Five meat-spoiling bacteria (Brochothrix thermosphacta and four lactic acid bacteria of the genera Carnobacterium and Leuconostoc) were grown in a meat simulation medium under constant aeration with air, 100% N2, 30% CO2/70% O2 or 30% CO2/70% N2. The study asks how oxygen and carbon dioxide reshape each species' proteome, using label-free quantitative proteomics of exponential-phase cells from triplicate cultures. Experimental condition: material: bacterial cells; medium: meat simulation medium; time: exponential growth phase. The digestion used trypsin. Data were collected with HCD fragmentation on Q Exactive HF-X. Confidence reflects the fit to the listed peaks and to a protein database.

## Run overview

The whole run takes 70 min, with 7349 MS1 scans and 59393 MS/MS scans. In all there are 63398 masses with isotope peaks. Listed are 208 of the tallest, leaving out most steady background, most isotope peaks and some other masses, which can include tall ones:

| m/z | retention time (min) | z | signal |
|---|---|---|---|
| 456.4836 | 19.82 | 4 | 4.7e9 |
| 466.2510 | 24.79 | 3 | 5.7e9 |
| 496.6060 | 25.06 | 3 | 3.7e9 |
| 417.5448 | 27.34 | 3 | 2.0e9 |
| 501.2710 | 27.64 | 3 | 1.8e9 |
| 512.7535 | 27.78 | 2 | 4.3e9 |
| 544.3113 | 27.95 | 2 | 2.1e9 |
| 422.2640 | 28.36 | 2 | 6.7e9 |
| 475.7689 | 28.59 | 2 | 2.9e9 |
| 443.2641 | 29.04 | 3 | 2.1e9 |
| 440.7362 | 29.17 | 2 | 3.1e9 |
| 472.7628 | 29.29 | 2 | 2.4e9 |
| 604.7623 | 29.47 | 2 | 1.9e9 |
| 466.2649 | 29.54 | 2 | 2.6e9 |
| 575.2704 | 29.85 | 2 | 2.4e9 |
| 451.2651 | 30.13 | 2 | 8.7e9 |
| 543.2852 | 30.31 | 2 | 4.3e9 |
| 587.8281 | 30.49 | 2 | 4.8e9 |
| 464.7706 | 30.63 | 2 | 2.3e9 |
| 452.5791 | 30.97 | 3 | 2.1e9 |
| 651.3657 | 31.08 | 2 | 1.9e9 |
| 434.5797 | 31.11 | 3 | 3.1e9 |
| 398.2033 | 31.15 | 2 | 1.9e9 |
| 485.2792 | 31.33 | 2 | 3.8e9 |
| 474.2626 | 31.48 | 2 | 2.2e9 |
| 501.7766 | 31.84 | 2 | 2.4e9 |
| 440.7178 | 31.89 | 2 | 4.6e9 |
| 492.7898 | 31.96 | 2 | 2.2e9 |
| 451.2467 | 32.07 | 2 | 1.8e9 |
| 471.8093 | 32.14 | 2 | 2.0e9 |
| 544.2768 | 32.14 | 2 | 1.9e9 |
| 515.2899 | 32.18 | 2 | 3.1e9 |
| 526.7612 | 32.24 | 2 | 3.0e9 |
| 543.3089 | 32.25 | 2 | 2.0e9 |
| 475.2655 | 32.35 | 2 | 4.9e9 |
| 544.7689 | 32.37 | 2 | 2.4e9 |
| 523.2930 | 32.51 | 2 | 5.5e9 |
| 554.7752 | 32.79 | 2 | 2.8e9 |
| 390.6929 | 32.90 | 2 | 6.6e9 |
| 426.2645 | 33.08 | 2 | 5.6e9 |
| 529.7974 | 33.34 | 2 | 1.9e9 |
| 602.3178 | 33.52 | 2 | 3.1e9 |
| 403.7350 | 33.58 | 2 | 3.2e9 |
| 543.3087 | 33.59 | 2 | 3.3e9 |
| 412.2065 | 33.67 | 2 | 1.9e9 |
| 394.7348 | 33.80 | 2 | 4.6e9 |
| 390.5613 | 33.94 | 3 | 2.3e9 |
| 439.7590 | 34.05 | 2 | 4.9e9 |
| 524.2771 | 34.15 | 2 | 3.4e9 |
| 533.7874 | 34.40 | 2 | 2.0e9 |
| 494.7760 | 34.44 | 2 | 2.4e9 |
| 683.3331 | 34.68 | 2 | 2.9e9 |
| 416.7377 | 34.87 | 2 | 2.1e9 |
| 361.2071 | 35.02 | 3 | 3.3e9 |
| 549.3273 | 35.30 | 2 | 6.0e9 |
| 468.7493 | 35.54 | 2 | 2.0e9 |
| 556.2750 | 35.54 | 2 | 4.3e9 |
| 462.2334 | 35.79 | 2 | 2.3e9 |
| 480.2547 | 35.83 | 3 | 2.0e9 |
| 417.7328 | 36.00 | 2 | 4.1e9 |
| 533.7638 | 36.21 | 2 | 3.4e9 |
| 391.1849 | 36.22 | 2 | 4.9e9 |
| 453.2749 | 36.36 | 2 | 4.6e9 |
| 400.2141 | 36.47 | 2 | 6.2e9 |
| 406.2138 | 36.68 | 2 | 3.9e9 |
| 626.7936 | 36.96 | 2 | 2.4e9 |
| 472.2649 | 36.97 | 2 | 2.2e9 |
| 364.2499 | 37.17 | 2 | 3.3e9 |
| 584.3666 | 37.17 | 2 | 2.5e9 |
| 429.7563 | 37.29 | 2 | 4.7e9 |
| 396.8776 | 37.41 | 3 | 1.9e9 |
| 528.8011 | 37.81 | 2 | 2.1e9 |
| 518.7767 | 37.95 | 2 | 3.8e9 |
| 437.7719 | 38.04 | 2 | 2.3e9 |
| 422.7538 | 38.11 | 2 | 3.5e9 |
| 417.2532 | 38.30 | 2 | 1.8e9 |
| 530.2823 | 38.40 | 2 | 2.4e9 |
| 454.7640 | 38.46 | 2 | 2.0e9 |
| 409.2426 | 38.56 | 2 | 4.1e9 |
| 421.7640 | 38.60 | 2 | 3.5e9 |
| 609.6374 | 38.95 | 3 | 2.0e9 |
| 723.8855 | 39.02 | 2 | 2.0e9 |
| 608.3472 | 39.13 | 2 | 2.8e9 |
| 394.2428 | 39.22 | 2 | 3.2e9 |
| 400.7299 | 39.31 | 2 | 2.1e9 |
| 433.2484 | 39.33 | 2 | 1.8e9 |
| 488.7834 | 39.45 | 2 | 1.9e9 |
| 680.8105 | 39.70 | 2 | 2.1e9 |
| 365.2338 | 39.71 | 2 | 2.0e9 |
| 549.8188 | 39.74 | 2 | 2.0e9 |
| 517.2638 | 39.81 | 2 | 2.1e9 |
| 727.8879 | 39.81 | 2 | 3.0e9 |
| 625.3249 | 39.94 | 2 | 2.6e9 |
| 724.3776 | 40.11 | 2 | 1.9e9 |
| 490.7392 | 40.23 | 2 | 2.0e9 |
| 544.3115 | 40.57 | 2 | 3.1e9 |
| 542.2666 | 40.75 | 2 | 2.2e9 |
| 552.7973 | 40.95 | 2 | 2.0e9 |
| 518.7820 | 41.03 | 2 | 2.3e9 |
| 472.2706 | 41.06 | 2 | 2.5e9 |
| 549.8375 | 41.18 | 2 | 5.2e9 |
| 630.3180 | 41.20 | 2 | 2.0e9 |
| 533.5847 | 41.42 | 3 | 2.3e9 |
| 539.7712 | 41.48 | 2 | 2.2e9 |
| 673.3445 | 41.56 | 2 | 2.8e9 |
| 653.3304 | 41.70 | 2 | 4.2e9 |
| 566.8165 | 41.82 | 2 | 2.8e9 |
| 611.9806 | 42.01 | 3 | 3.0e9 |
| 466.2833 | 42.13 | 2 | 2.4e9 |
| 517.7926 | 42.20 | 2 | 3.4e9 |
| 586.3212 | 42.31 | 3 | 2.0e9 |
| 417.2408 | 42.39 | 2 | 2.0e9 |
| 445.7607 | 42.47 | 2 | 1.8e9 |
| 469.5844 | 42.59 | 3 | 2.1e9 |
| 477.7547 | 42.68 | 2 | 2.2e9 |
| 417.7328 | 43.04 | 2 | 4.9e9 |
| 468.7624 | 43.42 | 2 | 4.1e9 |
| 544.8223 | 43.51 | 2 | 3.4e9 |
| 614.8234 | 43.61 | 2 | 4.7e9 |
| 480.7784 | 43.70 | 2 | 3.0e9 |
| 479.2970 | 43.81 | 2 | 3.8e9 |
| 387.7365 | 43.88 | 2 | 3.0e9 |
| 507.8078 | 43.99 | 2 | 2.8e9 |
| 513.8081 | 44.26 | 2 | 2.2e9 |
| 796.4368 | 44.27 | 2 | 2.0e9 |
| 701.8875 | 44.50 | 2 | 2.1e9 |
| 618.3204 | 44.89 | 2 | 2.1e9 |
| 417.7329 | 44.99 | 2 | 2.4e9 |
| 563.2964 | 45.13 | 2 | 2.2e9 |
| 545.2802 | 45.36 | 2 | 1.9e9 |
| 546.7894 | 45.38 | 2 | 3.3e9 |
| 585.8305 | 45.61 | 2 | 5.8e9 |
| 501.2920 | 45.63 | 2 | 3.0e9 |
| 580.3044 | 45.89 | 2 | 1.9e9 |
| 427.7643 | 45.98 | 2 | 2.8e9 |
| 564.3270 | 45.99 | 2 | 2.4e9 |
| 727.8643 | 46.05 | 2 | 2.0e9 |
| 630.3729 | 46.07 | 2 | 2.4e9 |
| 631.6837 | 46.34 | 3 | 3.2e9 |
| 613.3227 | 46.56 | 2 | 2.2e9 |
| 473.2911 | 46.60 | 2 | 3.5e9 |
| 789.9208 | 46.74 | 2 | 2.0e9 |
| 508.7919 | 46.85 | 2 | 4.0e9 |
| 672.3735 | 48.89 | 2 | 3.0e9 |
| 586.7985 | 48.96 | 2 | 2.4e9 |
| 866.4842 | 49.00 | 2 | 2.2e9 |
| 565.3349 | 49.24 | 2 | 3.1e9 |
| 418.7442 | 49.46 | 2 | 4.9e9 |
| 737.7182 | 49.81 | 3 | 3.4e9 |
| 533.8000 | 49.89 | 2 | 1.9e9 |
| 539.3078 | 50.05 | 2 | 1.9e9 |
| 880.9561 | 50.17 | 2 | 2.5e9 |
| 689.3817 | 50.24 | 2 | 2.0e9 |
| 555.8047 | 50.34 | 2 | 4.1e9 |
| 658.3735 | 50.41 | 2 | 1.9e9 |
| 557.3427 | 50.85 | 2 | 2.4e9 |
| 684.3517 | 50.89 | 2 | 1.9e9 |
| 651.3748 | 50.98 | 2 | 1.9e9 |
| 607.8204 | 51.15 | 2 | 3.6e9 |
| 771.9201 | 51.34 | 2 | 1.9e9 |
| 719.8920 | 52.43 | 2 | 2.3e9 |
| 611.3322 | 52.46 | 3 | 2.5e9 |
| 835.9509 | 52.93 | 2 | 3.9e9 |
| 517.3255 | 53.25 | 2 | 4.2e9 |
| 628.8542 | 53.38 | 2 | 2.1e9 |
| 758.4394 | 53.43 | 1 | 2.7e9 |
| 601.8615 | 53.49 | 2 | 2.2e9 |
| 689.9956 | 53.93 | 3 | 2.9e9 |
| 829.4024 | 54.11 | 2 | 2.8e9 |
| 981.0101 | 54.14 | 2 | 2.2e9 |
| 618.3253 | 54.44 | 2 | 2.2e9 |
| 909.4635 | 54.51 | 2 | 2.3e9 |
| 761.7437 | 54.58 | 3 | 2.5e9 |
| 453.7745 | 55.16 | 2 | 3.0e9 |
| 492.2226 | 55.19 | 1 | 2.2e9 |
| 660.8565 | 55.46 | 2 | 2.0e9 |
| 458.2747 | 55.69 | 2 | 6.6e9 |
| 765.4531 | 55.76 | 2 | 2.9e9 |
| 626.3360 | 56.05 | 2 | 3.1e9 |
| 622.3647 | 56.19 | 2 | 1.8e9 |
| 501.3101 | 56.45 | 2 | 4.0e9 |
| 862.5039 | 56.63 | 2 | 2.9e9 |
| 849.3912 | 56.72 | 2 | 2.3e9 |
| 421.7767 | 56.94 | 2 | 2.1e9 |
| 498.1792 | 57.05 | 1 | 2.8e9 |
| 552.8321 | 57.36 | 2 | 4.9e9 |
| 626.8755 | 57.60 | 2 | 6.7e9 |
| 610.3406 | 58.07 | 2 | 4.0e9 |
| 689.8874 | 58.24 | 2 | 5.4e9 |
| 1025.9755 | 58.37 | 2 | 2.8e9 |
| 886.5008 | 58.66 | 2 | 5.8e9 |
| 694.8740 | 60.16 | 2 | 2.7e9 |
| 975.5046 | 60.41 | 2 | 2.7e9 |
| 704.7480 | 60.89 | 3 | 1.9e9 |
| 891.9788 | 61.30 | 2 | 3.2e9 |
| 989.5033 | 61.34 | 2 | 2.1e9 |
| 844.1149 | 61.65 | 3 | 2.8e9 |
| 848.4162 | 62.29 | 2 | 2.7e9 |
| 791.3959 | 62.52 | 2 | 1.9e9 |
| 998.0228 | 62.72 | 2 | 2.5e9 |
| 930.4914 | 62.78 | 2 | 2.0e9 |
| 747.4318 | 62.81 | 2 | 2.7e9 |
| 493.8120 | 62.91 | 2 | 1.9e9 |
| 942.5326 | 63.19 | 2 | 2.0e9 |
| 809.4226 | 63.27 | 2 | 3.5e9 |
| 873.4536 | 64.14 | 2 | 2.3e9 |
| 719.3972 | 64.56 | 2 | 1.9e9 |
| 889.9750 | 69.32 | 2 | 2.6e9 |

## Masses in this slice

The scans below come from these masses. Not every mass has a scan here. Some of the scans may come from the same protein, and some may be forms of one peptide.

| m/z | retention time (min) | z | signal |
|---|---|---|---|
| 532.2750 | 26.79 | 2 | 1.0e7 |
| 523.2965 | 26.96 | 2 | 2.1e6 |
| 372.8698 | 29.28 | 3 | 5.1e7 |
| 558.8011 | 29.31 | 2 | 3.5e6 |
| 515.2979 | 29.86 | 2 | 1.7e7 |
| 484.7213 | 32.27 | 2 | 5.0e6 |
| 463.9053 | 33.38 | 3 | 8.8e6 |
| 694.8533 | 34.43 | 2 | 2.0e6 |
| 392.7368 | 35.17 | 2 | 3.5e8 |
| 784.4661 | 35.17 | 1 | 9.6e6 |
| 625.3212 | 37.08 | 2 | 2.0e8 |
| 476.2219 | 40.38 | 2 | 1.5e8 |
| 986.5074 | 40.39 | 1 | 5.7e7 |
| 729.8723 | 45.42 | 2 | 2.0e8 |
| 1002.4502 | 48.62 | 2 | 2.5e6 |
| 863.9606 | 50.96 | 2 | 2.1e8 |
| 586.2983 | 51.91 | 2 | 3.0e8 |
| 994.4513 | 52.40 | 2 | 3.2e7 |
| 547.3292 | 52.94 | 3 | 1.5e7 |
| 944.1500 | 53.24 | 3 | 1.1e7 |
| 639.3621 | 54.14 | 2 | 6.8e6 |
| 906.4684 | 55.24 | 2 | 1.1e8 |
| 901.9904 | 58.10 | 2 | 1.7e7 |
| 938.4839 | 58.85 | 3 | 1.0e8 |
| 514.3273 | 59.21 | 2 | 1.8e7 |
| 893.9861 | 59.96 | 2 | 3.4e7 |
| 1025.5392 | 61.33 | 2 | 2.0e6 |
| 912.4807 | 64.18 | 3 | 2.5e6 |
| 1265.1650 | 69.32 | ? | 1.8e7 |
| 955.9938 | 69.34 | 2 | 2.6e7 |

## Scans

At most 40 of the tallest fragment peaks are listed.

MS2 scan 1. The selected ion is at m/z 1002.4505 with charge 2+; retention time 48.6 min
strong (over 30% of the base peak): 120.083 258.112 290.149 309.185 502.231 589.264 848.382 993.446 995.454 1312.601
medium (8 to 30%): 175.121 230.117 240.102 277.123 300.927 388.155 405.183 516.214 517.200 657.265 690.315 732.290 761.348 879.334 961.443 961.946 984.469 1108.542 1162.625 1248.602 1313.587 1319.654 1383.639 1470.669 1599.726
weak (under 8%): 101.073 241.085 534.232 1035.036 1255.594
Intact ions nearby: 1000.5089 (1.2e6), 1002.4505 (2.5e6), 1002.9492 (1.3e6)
Labelled peaks: 175.121 y1+ +R; 290.149 y2+ +D; 502.231 y4+ +PD; 589.264 y5+ +S; 690.315 y6+ +T; 761.348 y7+ +A; 848.382 y8+ +S; 995.454 y9+ +F; 1108.542 y10+ +I; 1312.601 y12+ +GM[Oxidation]; 1383.639 y13+ +A; 1470.669 y14+ +S; 258.112 b2+ +QE; 405.183 b3+ +F; 1599.726 b15+; 1248.602 y12-CH4SO+; 240.102 b2-H2O+; 241.085 b2-NH3+; 388.155 b3-NH3+; 516.214 b4-H2O+; 517.200 b4-NH3+; 732.290 b7-NH3+; 879.334 b8-NH3+; 101.073 a1+; 230.117 a2+; 993.446 prec-H2O++; 277.123 internal EF; 120.083 F immonium
Top candidate: QEFESAGM[Oxidation]IFSATSPDDR (0.99)
Protein: CTP synthase (pyrG, A0A9Q3SX49)

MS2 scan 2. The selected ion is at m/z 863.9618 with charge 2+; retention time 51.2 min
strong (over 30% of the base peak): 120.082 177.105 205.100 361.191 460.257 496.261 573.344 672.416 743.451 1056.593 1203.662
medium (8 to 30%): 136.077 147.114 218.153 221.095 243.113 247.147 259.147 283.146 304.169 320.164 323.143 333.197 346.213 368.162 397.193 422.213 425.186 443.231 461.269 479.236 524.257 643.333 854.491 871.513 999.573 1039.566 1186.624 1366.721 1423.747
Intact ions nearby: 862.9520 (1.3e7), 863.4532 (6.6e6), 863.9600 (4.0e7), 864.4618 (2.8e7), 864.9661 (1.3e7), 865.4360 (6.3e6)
Labelled peaks: 147.114 y1+ +K; 218.153 y2+ +A; 346.213 y3+ +Q; 460.257 y4+ +N; 573.344 y5+ +I; 672.416 y6+ +V; 743.451 y7+ +A; 871.513 y8+ +Q; 999.573 y9+ +Q; 1056.593 y10+ +G; 1203.662 y11+ +F; 1366.721 y12+ +Y; 1423.747 y13+ +G; 205.100 b2+ +GF; 304.169 b3+ +V; 361.191 b4+ +G; 524.257 b5+ +Y; 443.231 y4-NH3+; 854.491 y8-NH3+; 1039.566 y10-NH3+; 177.105 a2+; 333.197 a4+; 496.261 a5+; 221.095 internal GY; 243.113 internal NQ; 247.147 internal FV; 320.164 internal VGY; 425.186 internal GYFG; 120.082 F immonium; 136.077 Y immonium
Top candidate: GFVGYFGQQAVINQAK (0.99)
Protein: DUF2969 family protein (C122C_1537, A0A9Q3XSH0)

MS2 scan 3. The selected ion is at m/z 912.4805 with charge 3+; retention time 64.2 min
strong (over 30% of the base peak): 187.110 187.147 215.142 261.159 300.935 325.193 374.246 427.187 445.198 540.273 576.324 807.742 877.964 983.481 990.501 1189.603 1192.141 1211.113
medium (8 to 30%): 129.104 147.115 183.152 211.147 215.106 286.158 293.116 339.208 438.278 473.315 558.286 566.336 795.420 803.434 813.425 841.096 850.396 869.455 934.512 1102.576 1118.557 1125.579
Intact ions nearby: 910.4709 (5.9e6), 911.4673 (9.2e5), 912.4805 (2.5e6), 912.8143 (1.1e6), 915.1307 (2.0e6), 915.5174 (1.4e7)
Labelled peaks: 147.115 y1+ +K; 261.159 y2+ +N; 374.246 y3+ +L; 473.315 y4+ +V; 990.501 y9+; 1118.557 y10+ +Q; 215.106 b2+ +DV; 445.198 b4+ +ET; 558.286 b5+ +L; 850.396 b7+ +YE; 1189.603 b10+ +IP[Oxidation]L; 129.104 y1-H2O+; 427.187 b4-H2O+; 540.273 b5-H2O+; 187.110 a2+
Top candidate: DVETLYEIP[Oxidation]LNLQAQGMDDVVLNK as its M+2 isotope (0.90)
Protein: CTP synthase (pyrG, A0A9Q3SX49)

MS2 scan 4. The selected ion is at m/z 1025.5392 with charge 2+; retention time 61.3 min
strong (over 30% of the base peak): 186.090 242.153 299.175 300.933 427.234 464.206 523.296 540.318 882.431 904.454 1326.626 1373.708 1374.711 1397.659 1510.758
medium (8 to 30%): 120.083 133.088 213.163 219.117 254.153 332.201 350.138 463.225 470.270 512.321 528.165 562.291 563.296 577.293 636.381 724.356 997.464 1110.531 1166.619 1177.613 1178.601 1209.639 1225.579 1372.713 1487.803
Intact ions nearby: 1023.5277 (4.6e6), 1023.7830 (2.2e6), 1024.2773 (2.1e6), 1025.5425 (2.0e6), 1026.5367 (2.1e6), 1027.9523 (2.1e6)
Labelled peaks: 464.206 y4+; 577.293 y5+ +L; 724.356 y6+ +F; 882.431 y8+ +GT; 997.464 y9+ +D; 1110.531 y10+ +L; 1225.579 y11+ +D; 1326.626 y12+ +T; 1397.659 y13+ +A; 1510.758 y14+ +I; 186.090 b2+ +AN; 299.175 b3+ +I; 427.234 b4+ +Q; 540.318 b5+ +L; 523.296 b5-NH3+; 636.381 b6-NH3+; 242.153 internal IQ; 463.225 internal FLSD; 120.083 F immonium
Top candidate: ANIQLIATDLDGTFLSDDK (0.99)
Protein: HAD family phosphatase (KIJ12_06050, A0A9Q3SY24)

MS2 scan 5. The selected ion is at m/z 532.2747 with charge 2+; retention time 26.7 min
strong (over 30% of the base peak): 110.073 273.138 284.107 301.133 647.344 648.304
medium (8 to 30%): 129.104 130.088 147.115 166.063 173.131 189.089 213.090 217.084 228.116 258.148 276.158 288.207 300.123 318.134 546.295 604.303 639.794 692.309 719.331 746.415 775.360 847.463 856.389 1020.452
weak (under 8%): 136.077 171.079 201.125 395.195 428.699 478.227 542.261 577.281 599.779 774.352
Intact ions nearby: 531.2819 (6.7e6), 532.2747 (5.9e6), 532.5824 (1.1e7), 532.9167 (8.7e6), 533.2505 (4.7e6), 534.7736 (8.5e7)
Labelled peaks: 147.115 y1+ +K; 546.295 y5+; 647.344 y6+ +T; 746.415 y7+ +V; 847.463 y8+ +T; 217.084 b2+ +SE; 318.134 b3+ +T; 129.104 y1-H2O+; 130.088 y1-NH3+; 300.123 b3-H2O+; 189.089 a2+
Top candidate: SETVTADNVK (0.99)
Protein: CTP synthase (pyrG, A0A9Q3SX49)

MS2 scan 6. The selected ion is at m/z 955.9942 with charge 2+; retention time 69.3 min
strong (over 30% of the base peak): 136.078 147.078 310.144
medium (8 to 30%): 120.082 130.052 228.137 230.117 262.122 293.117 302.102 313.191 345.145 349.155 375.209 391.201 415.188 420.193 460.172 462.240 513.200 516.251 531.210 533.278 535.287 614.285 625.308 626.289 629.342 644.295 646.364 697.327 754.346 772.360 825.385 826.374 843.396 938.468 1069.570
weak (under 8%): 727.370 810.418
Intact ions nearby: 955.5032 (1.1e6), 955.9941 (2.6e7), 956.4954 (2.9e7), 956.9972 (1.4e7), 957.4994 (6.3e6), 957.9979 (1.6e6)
Labelled peaks: 147.078 y1+ +Q; 310.144 y2+ +Y; 230.117 b2+ +TQ; 345.145 b3+ +D; 460.172 b4+ +D; 531.210 b5+ +A; 644.295 b6+ +L; 772.360 b7+ +Q; 843.396 b8+ +A; 1069.570 b10+ +IL; 130.052 y1-NH3+; 293.117 y2-NH3+; 513.200 b5-H2O+; 626.289 b6-H2O+; 754.346 b7-H2O+; 825.385 b8-H2O+; 826.374 b8-NH3+; 938.468 b9-H2O+; 228.137 internal NL; 262.122 internal FN; 302.102 internal DDA; 313.191 internal ALQ; 349.155 internal SFN; 375.209 internal FNL; 391.201 internal NLY; 415.188 internal DDAL; 420.193 internal ASFN; 462.240 internal SFNL; 120.082 F immonium; 136.078 Y immonium
Top candidate: TQDDALQAILASFNLYQ (0.99)
Protein: DUF2969 family protein (C122C_1537, A0A9Q3XSH0)

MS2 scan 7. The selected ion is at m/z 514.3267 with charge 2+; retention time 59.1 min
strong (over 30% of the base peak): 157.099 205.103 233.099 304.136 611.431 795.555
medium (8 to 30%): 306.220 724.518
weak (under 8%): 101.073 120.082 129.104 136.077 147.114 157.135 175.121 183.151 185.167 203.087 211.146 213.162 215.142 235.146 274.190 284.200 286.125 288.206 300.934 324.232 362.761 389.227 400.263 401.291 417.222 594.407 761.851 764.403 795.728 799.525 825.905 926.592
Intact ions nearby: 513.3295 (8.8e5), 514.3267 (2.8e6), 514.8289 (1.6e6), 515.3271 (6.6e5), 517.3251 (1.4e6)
Labelled peaks: 175.121 y1+ +R; 288.206 y2+ +L; 401.291 y3+ +L; 611.431 y5+ +PI; 306.220 y5++; 724.518 y6+ +L; 362.761 y6++; 795.555 y7+ +A; 926.592 y8+ +M; 233.099 b2+ +TM; 304.136 b3+ +A; 417.222 b4+ +L; 594.407 y5-NH3+; 286.125 b3-H2O+; 205.103 a2+; 389.227 a4+; 183.151 internal LP-CO; 203.087 internal MA; 211.146 internal LP; 324.232 internal LPI
Top candidate: TMALPILLR (0.99)
Protein: HAD family phosphatase (KIJ12_06050, A0A9Q3SY24)

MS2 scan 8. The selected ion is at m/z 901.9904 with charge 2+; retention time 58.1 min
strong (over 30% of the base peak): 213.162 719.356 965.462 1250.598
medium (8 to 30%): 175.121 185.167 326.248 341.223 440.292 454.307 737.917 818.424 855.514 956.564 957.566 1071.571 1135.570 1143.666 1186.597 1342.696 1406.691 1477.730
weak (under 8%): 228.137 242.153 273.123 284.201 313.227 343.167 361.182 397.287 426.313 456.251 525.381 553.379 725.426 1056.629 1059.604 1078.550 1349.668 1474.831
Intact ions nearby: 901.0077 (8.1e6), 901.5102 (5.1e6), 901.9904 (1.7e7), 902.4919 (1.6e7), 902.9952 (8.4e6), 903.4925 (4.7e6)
Labelled peaks: 175.121 y1+ +R; 719.356 y7+; 818.424 y8+ +V; 965.462 y9+ +M[Oxidation]; 1078.550 y10+ +I; 1135.570 y11+ +G; 1250.598 y12+ +D; 1349.668 y13+ +V; 1406.691 y14+ +G; 1477.730 y15+ +A; 213.162 b2+ +VL; 326.248 b3+ +L; 397.287 b4+ +A; 454.307 b5+ +G; 553.379 b6+ +V; 725.426 b8+ +DG; 1071.571 y11-CH4SO+; 1186.597 y12-CH4SO+; 1342.696 y14-CH4SO+; 185.167 a2+; 426.313 a5+; 525.381 a6+; 228.137 internal AGV; 242.153 internal LAG; 341.223 internal LAGV; 343.167 internal AGVD
Top candidate: VLLAGVDGIM[Oxidation]VPGGFGER (0.99)
Protein: CTP synthase (pyrG, A0A9Q3SX49)

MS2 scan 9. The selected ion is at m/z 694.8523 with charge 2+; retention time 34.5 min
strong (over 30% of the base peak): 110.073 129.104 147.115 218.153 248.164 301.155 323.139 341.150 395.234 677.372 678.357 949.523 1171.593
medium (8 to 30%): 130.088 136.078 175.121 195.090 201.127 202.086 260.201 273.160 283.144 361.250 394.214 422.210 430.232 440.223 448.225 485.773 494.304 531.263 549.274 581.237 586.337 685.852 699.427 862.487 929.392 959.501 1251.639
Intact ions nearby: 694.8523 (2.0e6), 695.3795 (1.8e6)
Labelled peaks: 147.115 y1+ +K; 260.201 y2+ +I; 361.250 y3+ +T; 1251.639 y12+; 195.090 b2+ +HG; 929.392 b9+; 129.104 y1-H2O+; 130.088 y1-NH3+; 685.852 prec-H2O++; 110.073 H immonium; 136.078 Y immonium
Top candidate: HGGYAQEADVTIK (0.99)
Protein: CTP synthase (pyrG, A0A9Q3SX49)

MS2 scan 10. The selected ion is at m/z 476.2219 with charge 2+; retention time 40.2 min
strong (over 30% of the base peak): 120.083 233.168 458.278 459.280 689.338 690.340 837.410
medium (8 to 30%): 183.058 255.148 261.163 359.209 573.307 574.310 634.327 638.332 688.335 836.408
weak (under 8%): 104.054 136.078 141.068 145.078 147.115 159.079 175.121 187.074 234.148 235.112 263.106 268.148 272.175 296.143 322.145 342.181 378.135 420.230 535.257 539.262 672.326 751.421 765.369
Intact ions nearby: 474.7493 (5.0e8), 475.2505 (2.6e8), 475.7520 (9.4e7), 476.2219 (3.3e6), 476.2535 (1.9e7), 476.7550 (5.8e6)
Labelled peaks: 147.115 y1+ +K; 234.148 y2+ +S; 420.230 y3+ +W; 535.257 y4+ +D; 634.327 y5+ +V; 765.369 y6+ +M; 187.074 b2+ +AD; 159.079 a2+; 104.054 M immonium
Top candidate: ADMVDWSK (0.90)
Protein: CTP synthase (pyrG, A0A9Q3SX49)
Another precursor seems to contribute: LFDDVSPR, 2+, precursor 474.75. Ions: 175.121 y1+; 261.163 b2+; 272.175 y2+; 359.209 y3+; 458.278 y4+; 573.307 y5+; 688.335 y6+

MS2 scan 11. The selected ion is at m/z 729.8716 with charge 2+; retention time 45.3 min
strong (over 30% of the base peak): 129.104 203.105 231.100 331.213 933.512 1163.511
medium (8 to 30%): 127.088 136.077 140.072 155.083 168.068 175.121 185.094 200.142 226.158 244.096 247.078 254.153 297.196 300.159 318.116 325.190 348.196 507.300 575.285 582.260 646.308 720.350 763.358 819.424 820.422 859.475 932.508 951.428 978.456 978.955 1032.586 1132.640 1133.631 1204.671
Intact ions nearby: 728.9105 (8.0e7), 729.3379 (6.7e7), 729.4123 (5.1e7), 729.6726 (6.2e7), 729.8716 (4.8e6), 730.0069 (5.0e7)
Labelled peaks: 175.121 y1+ +R; 859.475 y8+; 244.096 b2+ +DQ; 582.260 b5-H2O+
Top candidate: DQQDIENLGGTLR (0.90)
Protein: CTP synthase (pyrG, A0A9Q3SX49) (or a close relative)

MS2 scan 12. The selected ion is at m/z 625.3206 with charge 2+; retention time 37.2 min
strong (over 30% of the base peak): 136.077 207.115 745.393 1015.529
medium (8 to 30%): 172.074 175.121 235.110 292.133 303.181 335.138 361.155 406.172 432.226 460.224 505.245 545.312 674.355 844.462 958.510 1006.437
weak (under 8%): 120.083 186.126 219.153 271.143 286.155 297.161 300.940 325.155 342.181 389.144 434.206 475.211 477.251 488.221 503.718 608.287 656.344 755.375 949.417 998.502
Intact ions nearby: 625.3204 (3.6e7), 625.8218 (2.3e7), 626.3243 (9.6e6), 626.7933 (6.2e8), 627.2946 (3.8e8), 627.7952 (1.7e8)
Labelled peaks: 175.121 y1+ +R; 303.181 y2+ +Q; 432.226 y3+ +E; 545.312 y4+ +I; 674.355 y5+ +E; 745.393 y6+ +A; 844.462 y7+ +V; 958.510 y8+ +N; 1015.529 y9+ +G; 235.110 b2+ +AY; 292.133 b3+ +G; 505.245 b5+ +NV; 286.155 y2-NH3+; 656.344 y5-H2O+; 998.502 y9-NH3+; 488.221 b5-NH3+; 207.115 a2+; 477.251 a5+; 172.074 internal GN; 271.143 internal GNV; 335.138 internal YGN; 342.181 internal GNVA; 434.206 internal YGNV; 136.077 Y immonium
Top candidate: AYGNVAEIEQR (0.99)
Protein: CTP synthase (pyrG, A0A9Q3SX49)

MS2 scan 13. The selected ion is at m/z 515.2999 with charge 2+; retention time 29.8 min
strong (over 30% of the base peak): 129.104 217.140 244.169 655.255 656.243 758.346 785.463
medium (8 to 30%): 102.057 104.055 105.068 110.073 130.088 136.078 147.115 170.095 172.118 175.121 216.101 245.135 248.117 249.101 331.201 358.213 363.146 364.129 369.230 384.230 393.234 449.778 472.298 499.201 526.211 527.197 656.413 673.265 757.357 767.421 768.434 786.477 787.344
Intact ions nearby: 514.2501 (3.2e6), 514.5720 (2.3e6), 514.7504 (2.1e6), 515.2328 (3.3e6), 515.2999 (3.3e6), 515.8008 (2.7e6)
Labelled peaks: 147.115 y1+ +K; 244.169 y2+ +P; 358.213 y3+ +N; 656.413 y6+ +GIK; 785.463 y7+ +E; 393.234 y7++; 449.778 y8++ +I; 245.135 b2+ +MI; 129.104 y1-H2O+; 130.088 y1-NH3+; 768.434 y7-NH3+; 384.230 y7-H2O++; 217.140 a2+; 102.057 E immonium; 104.055 M immonium
Top candidate: MIEGIKNPK (0.99)
Protein: CTP synthase (pyrG, A0A9Q3SX49)

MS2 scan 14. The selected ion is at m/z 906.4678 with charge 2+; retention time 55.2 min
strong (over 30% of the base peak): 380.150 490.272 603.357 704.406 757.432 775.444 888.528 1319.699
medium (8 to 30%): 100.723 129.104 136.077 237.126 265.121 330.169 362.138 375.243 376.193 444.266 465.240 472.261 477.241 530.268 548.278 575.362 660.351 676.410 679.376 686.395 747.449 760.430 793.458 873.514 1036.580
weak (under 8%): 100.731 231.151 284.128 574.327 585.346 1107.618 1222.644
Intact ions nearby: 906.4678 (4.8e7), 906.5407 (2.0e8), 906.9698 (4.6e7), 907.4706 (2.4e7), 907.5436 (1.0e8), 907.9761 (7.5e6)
Labelled peaks: 574.327 y5+; 760.430 y7+ +SV; 873.514 y8+ +I; 1036.580 y9+ +Y; 1107.618 y10+ +A; 1222.644 y11+ +D; 1319.699 y12+ +P; 660.351 y12++; 265.121 b2+ +YT; 380.150 b3+ +D; 129.104 y1-H2O+; 362.138 b3-H2O+; 237.126 a2+; 284.128 internal PDA; 330.169 internal TDL; 136.077 Y immonium
Top candidate: YTDLPDAYISVNEALK (0.99)
Protein: CTP synthase (pyrG, A0A9Q3SX49)

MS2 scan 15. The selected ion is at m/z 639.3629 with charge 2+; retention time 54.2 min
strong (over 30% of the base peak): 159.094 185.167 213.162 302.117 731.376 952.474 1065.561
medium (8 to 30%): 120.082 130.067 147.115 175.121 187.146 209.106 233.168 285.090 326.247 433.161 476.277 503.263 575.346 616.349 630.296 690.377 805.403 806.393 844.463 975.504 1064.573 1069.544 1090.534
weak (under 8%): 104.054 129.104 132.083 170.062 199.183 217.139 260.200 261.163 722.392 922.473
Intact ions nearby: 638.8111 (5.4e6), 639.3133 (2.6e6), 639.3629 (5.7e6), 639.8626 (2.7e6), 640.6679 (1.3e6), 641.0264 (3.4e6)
Labelled peaks: 147.115 y1+ +K; 260.200 y2+ +I; 476.277 y4+ +SE; 575.346 y5+ +V; 690.377 y6+ +D; 805.403 y7+ +D; 952.474 y8+ +F; 1065.561 y9+ +I; 213.162 b2+ +VI; 326.247 b3+ +I; 129.104 y1-H2O+; 185.167 a2+; 233.168 internal IF-CO; 261.163 internal IF; 120.082 F immonium
Top candidate: VIIFDDVSEIK (0.90); or VILFDDVSEIK (0.10)
The sequence fits with Ile and with Leu.
Protein: HAD family phosphatase (KIJ12_06050, A0A9Q3SY24)

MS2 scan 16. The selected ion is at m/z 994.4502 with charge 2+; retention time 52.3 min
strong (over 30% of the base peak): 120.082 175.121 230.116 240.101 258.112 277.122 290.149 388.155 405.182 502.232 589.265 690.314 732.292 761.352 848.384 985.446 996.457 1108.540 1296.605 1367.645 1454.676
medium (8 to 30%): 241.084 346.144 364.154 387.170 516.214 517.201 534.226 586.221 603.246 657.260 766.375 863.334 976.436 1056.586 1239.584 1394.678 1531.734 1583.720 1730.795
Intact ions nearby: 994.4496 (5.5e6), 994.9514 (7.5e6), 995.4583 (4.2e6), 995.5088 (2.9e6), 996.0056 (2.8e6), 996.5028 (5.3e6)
Relative to scan 1, the neutral mass is about 16.00 Da lighter. Shared peaks include scan 1's y1+, y2+, y4+, y5+, y6+, y7+, y8+ and y10+. Moved by the same mass: that scan's b15+ to 1583.720, y12+ to 1296.605, y13+ to 1367.645, y14+ to 1454.676.
Labelled peaks: 175.121 y1+ +R; 290.149 y2+ +D; 502.232 y4+ +PD; 589.265 y5+ +S; 690.314 y6+ +T; 761.352 y7+ +A; 848.384 y8+ +S; 1108.540 y10+ +IF; 1239.584 y11+ +M; 1296.605 y12+ +G; 1367.645 y13+ +A; 1454.676 y14+ +S; 1730.795 y16+ +FE; 258.112 b2+ +QE; 405.182 b3+ +F; 534.226 b4+ +E; 1583.720 b15+; 240.101 b2-H2O+; 241.084 b2-NH3+; 387.170 b3-H2O+; 388.155 b3-NH3+; 516.214 b4-H2O+; 517.201 b4-NH3+; 603.246 b5-H2O+; 732.292 b7-NH3+; 863.334 b8-NH3+; 230.116 a2+; 985.446 prec-H2O++; 277.122 internal EF; 346.144 internal FES-H2O; 364.154 internal FES; 120.082 F immonium
Top candidate: QEFESAGMIFSATSPDDR (0.99)
Protein: CTP synthase (pyrG, A0A9Q3SX49)

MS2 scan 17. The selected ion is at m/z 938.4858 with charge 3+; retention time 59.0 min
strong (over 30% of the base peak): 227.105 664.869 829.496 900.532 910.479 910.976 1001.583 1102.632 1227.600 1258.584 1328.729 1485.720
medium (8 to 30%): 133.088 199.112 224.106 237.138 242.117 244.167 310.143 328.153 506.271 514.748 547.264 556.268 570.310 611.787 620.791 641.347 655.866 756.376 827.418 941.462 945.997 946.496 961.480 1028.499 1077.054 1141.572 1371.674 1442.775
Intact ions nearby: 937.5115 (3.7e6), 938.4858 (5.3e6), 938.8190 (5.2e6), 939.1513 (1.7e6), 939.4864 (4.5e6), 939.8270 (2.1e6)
Labelled peaks: 506.271 y4+; 829.496 y7+ +PII; 900.532 y8+ +A; 1001.583 y9+ +T; 1102.632 y10+ +T; 1328.729 y12+ +PE; 664.869 y12++; 1442.775 y13+ +N; 237.138 b2+ +HV; 570.310 b5+ +LGY; 641.347 b6+ +A; 756.376 b7+ +D; 827.418 b8+ +A; 941.462 b9+ +N; 1028.499 b10+ +S; 514.748 b10++; 1258.584 b12+ +TE; 1371.674 b13+ +L; 1485.720 b14+ +N; 655.866 y12-H2O++; 556.268 b11-H2O++; 620.791 b12-H2O++; 199.112 internal PE-CO; 227.105 internal PE; 310.143 internal PET-H2O; 328.153 internal PET
Top candidate: HVLGYADANSTELNPETTAPIIDLMK (0.99)
Protein: CTP synthase (pyrG, A0A9Q3SX49)

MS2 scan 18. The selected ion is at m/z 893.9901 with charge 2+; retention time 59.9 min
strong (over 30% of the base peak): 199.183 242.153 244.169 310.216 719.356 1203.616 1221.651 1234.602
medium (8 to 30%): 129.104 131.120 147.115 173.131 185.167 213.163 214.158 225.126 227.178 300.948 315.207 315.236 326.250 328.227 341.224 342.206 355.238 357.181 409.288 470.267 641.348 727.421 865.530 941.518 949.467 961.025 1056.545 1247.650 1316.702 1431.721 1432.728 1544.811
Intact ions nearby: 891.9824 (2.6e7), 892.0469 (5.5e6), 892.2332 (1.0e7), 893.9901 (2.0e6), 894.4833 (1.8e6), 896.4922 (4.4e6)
Compared with scan 8, the neutral mass is about 16.00 Da lighter. The peaks in common include that scan's b2+, b3+ and y7+. Moved by the same mass: that scan's y9+ to 949.467, y12+ to 1234.602.
Labelled peaks: 719.356 y7+; 949.467 y9+ +MV; 1234.602 y12+ +DGI; 213.163 b2+ +VL; 326.250 b3+ +L; 185.167 a2+
Top candidate: VLLAGVDGIMVPGGFGER (0.90)
Protein: CTP synthase (pyrG, A0A9Q3SX49)
Another precursor seems to contribute: LQLDLFDDVNANIAPK, 2+, precursor 893.48. Ions: 147.115 y1+; 242.153 b2+; 244.169 y2+; 315.207 y3+; 355.238 b3+; 470.267 b4+; 727.421 y7+; 941.518 y9+; 1056.545 y10+; 1203.616 y11+; 1316.702 y12+; 1431.721 y13+; 1544.811 y14+

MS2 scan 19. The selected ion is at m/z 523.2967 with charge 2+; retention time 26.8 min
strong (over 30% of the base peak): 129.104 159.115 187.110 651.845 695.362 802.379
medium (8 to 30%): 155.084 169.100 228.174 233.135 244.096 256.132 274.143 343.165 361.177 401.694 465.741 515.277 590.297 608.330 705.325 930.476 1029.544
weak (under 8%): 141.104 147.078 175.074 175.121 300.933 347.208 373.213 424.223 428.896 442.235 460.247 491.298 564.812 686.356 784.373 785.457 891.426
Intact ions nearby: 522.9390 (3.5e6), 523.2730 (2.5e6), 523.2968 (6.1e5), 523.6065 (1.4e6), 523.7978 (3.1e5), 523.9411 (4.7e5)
Labelled peaks: 785.457 y7+; 233.135 a2+
Top candidate: M[Oxidation]IEGIKNPK (0.60)
Protein: CTP synthase (pyrG, A0A9Q3SX49), if the peptide is right

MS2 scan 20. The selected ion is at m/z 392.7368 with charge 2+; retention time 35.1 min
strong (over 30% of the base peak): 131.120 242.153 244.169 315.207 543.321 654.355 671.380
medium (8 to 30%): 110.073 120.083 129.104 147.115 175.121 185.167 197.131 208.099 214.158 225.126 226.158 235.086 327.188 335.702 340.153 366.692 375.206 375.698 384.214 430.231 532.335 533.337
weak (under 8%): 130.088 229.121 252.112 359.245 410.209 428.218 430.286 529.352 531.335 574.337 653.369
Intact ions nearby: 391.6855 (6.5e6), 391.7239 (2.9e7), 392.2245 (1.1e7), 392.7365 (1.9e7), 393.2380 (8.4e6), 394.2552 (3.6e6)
Labelled peaks: 147.115 y1+ +K; 244.169 y2+ +P; 315.207 y3+ +A; 430.231 y4+ +D; 543.321 y5+ +I; 671.380 y6+ +Q; 242.153 b2+ +LQ; 129.104 y1-H2O+; 130.088 y1-NH3+; 226.158 y2-H2O+; 653.369 y6-H2O+; 654.355 y6-NH3+; 327.188 y6-H2O++; 225.126 b2-NH3+; 214.158 a2+; 229.121 internal ID; 428.218 internal QIDA
Top candidate: LQIDAPK (0.99)
Protein: CTP synthase (pyrG, A0A9Q3SX49)

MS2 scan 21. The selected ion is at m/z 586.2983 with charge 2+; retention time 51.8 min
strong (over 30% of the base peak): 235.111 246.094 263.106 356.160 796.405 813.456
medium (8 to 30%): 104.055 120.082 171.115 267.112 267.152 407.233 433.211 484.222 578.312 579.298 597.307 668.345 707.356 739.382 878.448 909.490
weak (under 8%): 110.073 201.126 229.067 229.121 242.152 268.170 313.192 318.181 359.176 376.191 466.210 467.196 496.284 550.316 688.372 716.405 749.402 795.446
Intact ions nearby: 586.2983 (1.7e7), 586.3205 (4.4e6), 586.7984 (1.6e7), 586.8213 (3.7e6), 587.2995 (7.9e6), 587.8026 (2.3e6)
Labelled peaks: 356.160 y3+ +HEA; 484.222 y4+ +Q; 597.307 y5+ +L; 668.345 y6+ +A; 739.382 y7+ +A; 796.405 y8+ +G; 909.490 y9+ +I; 263.106 b2+ +DF; 376.191 b3+ +I; 433.211 b4+ +G; 688.372 b7+ +AAL; 466.210 y4-H2O+; 467.196 y4-NH3+; 579.298 y5-H2O+; 235.111 a2+; 171.115 internal IG; 242.152 internal LQ; 267.112 internal HE; 313.192 internal ALQ; 110.073 H immonium; 120.082 F immonium
Top candidate: DFIGAALQHEA (0.99)
Protein: CTP synthase (pyrG, A0A9Q3SX49)

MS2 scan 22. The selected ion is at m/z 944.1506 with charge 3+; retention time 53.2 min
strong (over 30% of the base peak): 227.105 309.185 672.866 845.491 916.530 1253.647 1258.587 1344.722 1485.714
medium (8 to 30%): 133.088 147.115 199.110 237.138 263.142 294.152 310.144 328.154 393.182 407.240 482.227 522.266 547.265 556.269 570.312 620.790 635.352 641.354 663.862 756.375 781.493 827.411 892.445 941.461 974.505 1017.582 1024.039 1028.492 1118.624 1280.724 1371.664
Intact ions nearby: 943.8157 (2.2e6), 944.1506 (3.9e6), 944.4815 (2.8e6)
Labelled peaks: 147.115 y1+ +K; 294.152 y2+ +M[Oxidation]; 522.266 y4+ +DL; 635.352 y5+ +I; 845.491 y7+ +PI; 916.530 y8+ +A; 1017.582 y9+ +T; 1118.624 y10+ +T; 1344.722 y12+ +PE; 672.866 y12++; 237.138 b2+ +HV; 570.312 b5+ +LGY; 641.354 b6+ +A; 756.375 b7+ +D; 827.411 b8+ +A; 941.461 b9+ +N; 1028.492 b10+ +S; 1258.587 b12+ +TE; 1371.664 b13+ +L; 1485.714 b14+ +N; 781.493 y7-CH4SO+; 1280.724 y12-CH4SO+; 663.862 y12-H2O++; 556.269 b11-H2O++; 620.790 b12-H2O++; 199.110 internal PE-CO; 227.105 internal PE; 310.144 internal PET-H2O; 328.154 internal PET
Top candidate: HVLGYADANSTELNPETTAPIIDLM[Oxidation]K as its M+1 isotope (0.99)
Protein: CTP synthase (pyrG, A0A9Q3SX49)

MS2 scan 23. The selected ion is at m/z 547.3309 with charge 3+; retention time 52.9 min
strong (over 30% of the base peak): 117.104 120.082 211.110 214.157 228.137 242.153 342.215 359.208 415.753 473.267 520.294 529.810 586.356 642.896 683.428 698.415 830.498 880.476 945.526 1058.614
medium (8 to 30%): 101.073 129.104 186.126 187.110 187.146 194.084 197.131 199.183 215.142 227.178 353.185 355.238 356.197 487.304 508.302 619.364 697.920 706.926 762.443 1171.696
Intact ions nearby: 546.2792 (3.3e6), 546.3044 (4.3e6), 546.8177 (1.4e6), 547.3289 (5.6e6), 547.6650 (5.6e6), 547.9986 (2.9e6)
Labelled peaks: 359.208 y3+ +PSR; 487.304 y4+ +K; 683.428 y6+ +PV; 342.215 y6++; 830.498 y7+ +F; 415.753 y7++; 945.526 y8+ +D; 473.267 y8++; 1058.614 y9+ +I; 529.810 y9++; 1171.696 y10+ +L; 586.356 y10++; 642.896 y11++ +L; 706.926 y12++ +Q; 228.137 b2+ +VQ; 356.197 b3+ +Q; 697.920 y12-H2O++; 698.415 y12-NH3++; 762.443 y13-NH3++; 211.110 b2-NH3+; 197.131 internal PV; 199.183 internal LL-CO; 214.157 internal QL-CO; 227.178 internal LL; 242.153 internal QL; 355.238 internal QLL; 101.073 Q immonium; 120.082 F immonium
Top candidate: VQQLLIDFPVKPSR (0.99)
Protein: HAD family phosphatase (KIJ12_06050, A0A9Q3SY24)

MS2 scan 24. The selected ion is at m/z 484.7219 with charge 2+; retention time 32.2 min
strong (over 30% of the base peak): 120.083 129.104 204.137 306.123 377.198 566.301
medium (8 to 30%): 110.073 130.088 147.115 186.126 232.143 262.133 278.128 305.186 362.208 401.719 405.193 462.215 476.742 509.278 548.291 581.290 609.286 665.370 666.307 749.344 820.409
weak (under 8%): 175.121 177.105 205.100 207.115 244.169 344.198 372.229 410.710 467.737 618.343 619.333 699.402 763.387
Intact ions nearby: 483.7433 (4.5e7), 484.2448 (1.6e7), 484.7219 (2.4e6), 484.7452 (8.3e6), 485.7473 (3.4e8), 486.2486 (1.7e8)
Labelled peaks: 147.115 y1+ +K; 130.088 y1-NH3+
Top candidate: ADM[Oxidation]VDWSK as its M+1 isotope (0.30); or ADMVDW[Oxidation]SK as its M+1 isotope (0.05)
Same sequence; the site is what is uncertain.
Protein: CTP synthase (pyrG, A0A9Q3SX49), if the peptide is right

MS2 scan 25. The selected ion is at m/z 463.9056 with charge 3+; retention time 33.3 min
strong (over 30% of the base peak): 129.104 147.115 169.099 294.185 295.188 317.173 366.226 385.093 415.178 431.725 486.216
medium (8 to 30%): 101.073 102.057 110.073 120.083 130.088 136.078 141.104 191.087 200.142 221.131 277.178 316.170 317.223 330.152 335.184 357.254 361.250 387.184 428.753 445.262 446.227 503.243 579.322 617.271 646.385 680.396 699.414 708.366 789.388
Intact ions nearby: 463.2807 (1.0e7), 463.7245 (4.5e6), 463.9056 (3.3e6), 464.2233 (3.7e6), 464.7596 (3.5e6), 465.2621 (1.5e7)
Labelled peaks: 147.115 y1+ +K; 361.250 y3+ +TI; 646.385 y6+ +ADV; 415.178 b4+; 486.216 b5+ +A; 129.104 y1-H2O+; 130.088 y1-NH3+; 387.184 a4+; 101.073 Q immonium; 102.057 E immonium; 110.073 H immonium; 136.078 Y immonium
Top candidate: HGGYAQEADVTIK as its M+1 isotope (0.90)
Protein: CTP synthase (pyrG, A0A9Q3SX49)

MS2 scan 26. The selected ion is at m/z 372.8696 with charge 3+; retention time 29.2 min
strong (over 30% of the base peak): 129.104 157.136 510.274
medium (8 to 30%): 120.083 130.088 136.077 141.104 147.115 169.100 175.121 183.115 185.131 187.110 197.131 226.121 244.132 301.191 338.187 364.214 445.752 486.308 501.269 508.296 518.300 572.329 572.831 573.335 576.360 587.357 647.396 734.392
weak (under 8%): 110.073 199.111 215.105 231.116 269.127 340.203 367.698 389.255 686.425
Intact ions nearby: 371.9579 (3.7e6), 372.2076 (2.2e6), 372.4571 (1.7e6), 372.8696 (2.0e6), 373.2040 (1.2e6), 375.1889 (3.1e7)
Labelled peaks: 175.121 y1+ +R; 338.187 y2+ +Y; 508.296 y4+ +GL; 734.392 y6+ +PE; 367.698 y6++; 445.752 y7++ +R; 510.274 y8++ +E; 501.269 y8-H2O++; 199.111 a2+; 136.077 Y immonium
Top candidate: PERPEGLYR (0.99)
Protein: CTP synthase (pyrG, A0A9Q3SX49)

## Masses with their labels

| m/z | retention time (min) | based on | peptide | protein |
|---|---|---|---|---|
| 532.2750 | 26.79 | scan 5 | SETVTADNVK | pyrG |
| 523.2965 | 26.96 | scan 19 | M[Oxidation]IEGIKNPK (uncertain) | pyrG, if the peptide is right |
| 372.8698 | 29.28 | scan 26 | PERPEGLYR | pyrG |
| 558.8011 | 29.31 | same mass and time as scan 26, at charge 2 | PERPEGLYR | pyrG |
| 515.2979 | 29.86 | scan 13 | MIEGIKNPK | pyrG |
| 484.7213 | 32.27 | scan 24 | ADM[Oxidation]VDWSK as its M+1 isotope (only a guess) | pyrG, if the peptide is right |
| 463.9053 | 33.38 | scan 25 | HGGYAQEADVTIK as its M+1 isotope | pyrG |
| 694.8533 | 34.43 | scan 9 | HGGYAQEADVTIK | pyrG |
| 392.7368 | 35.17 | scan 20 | LQIDAPK | pyrG |
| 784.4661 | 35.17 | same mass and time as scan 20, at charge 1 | LQIDAPK | pyrG |
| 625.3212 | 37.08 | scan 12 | AYGNVAEIEQR | pyrG |
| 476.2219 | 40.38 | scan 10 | ADMVDWSK | pyrG |
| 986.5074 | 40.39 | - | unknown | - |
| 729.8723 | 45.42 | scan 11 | DQQDIENLGGTLR | pyrG (or a close relative) |
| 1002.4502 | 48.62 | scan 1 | QEFESAGM[Oxidation]IFSATSPDDR | pyrG |
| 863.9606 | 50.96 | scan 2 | GFVGYFGQQAVINQAK | DUF2969 family protein (A0A9Q3XSH0) |
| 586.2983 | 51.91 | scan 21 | DFIGAALQHEA | pyrG |
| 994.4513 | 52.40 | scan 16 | QEFESAGMIFSATSPDDR | pyrG |
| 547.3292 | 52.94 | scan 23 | VQQLLIDFPVKPSR | HAD family phosphatase (A0A9Q3SY24) |
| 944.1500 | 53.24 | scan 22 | HVLGYADANSTELNPETTAPIIDLM[Oxidation]K as its M+1 isotope | pyrG |
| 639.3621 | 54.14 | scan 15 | VIIFDDVSEIK | HAD family phosphatase (A0A9Q3SY24) |
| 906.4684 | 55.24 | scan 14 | YTDLPDAYISVNEALK | pyrG |
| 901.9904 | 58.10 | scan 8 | VLLAGVDGIM[Oxidation]VPGGFGER | pyrG |
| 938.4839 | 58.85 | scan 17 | HVLGYADANSTELNPETTAPIIDLMK | pyrG |
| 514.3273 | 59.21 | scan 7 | TMALPILLR | HAD family phosphatase (A0A9Q3SY24) |
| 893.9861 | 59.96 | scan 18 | VLLAGVDGIMVPGGFGER | pyrG |
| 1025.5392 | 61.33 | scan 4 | ANIQLIATDLDGTFLSDDK | HAD family phosphatase (A0A9Q3SY24) |
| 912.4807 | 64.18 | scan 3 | DVETLYEIP[Oxidation]LNLQAQGMDDVVLNK as its M+2 isotope | pyrG |
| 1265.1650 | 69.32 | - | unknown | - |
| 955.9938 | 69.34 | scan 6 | TQDDALQAILASFNLYQ | DUF2969 family protein (A0A9Q3XSH0) |

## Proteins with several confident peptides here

- Scans 1, 3, 5, 8, 9, 10, 11, 12, 13, 14, 16, 17, 18, 20, 21, 22, 25 and 26: 14 peptides of CTP synthase (pyrG, A0A9Q3SX49). These scans cover residues 245-292, 303-331, 335-362, 398-436, 453-463, 476-493 and 519-538 of its 538 residues. 1 of the peptides could also come from a close relative. Scans 19 and 24 may belong here too.
- Scans 2 and 6: 2 peptides of DUF2969 family protein (C122C_1537, A0A9Q3XSH0). These scans cover residues 37-69 of its 69 residues.
- Scans 4, 7, 15 and 23: 4 peptides of HAD family phosphatase (KIJ12_06050, A0A9Q3SY24). These scans cover residues 2-20, 86-108 and 139-149 of its 267 residues.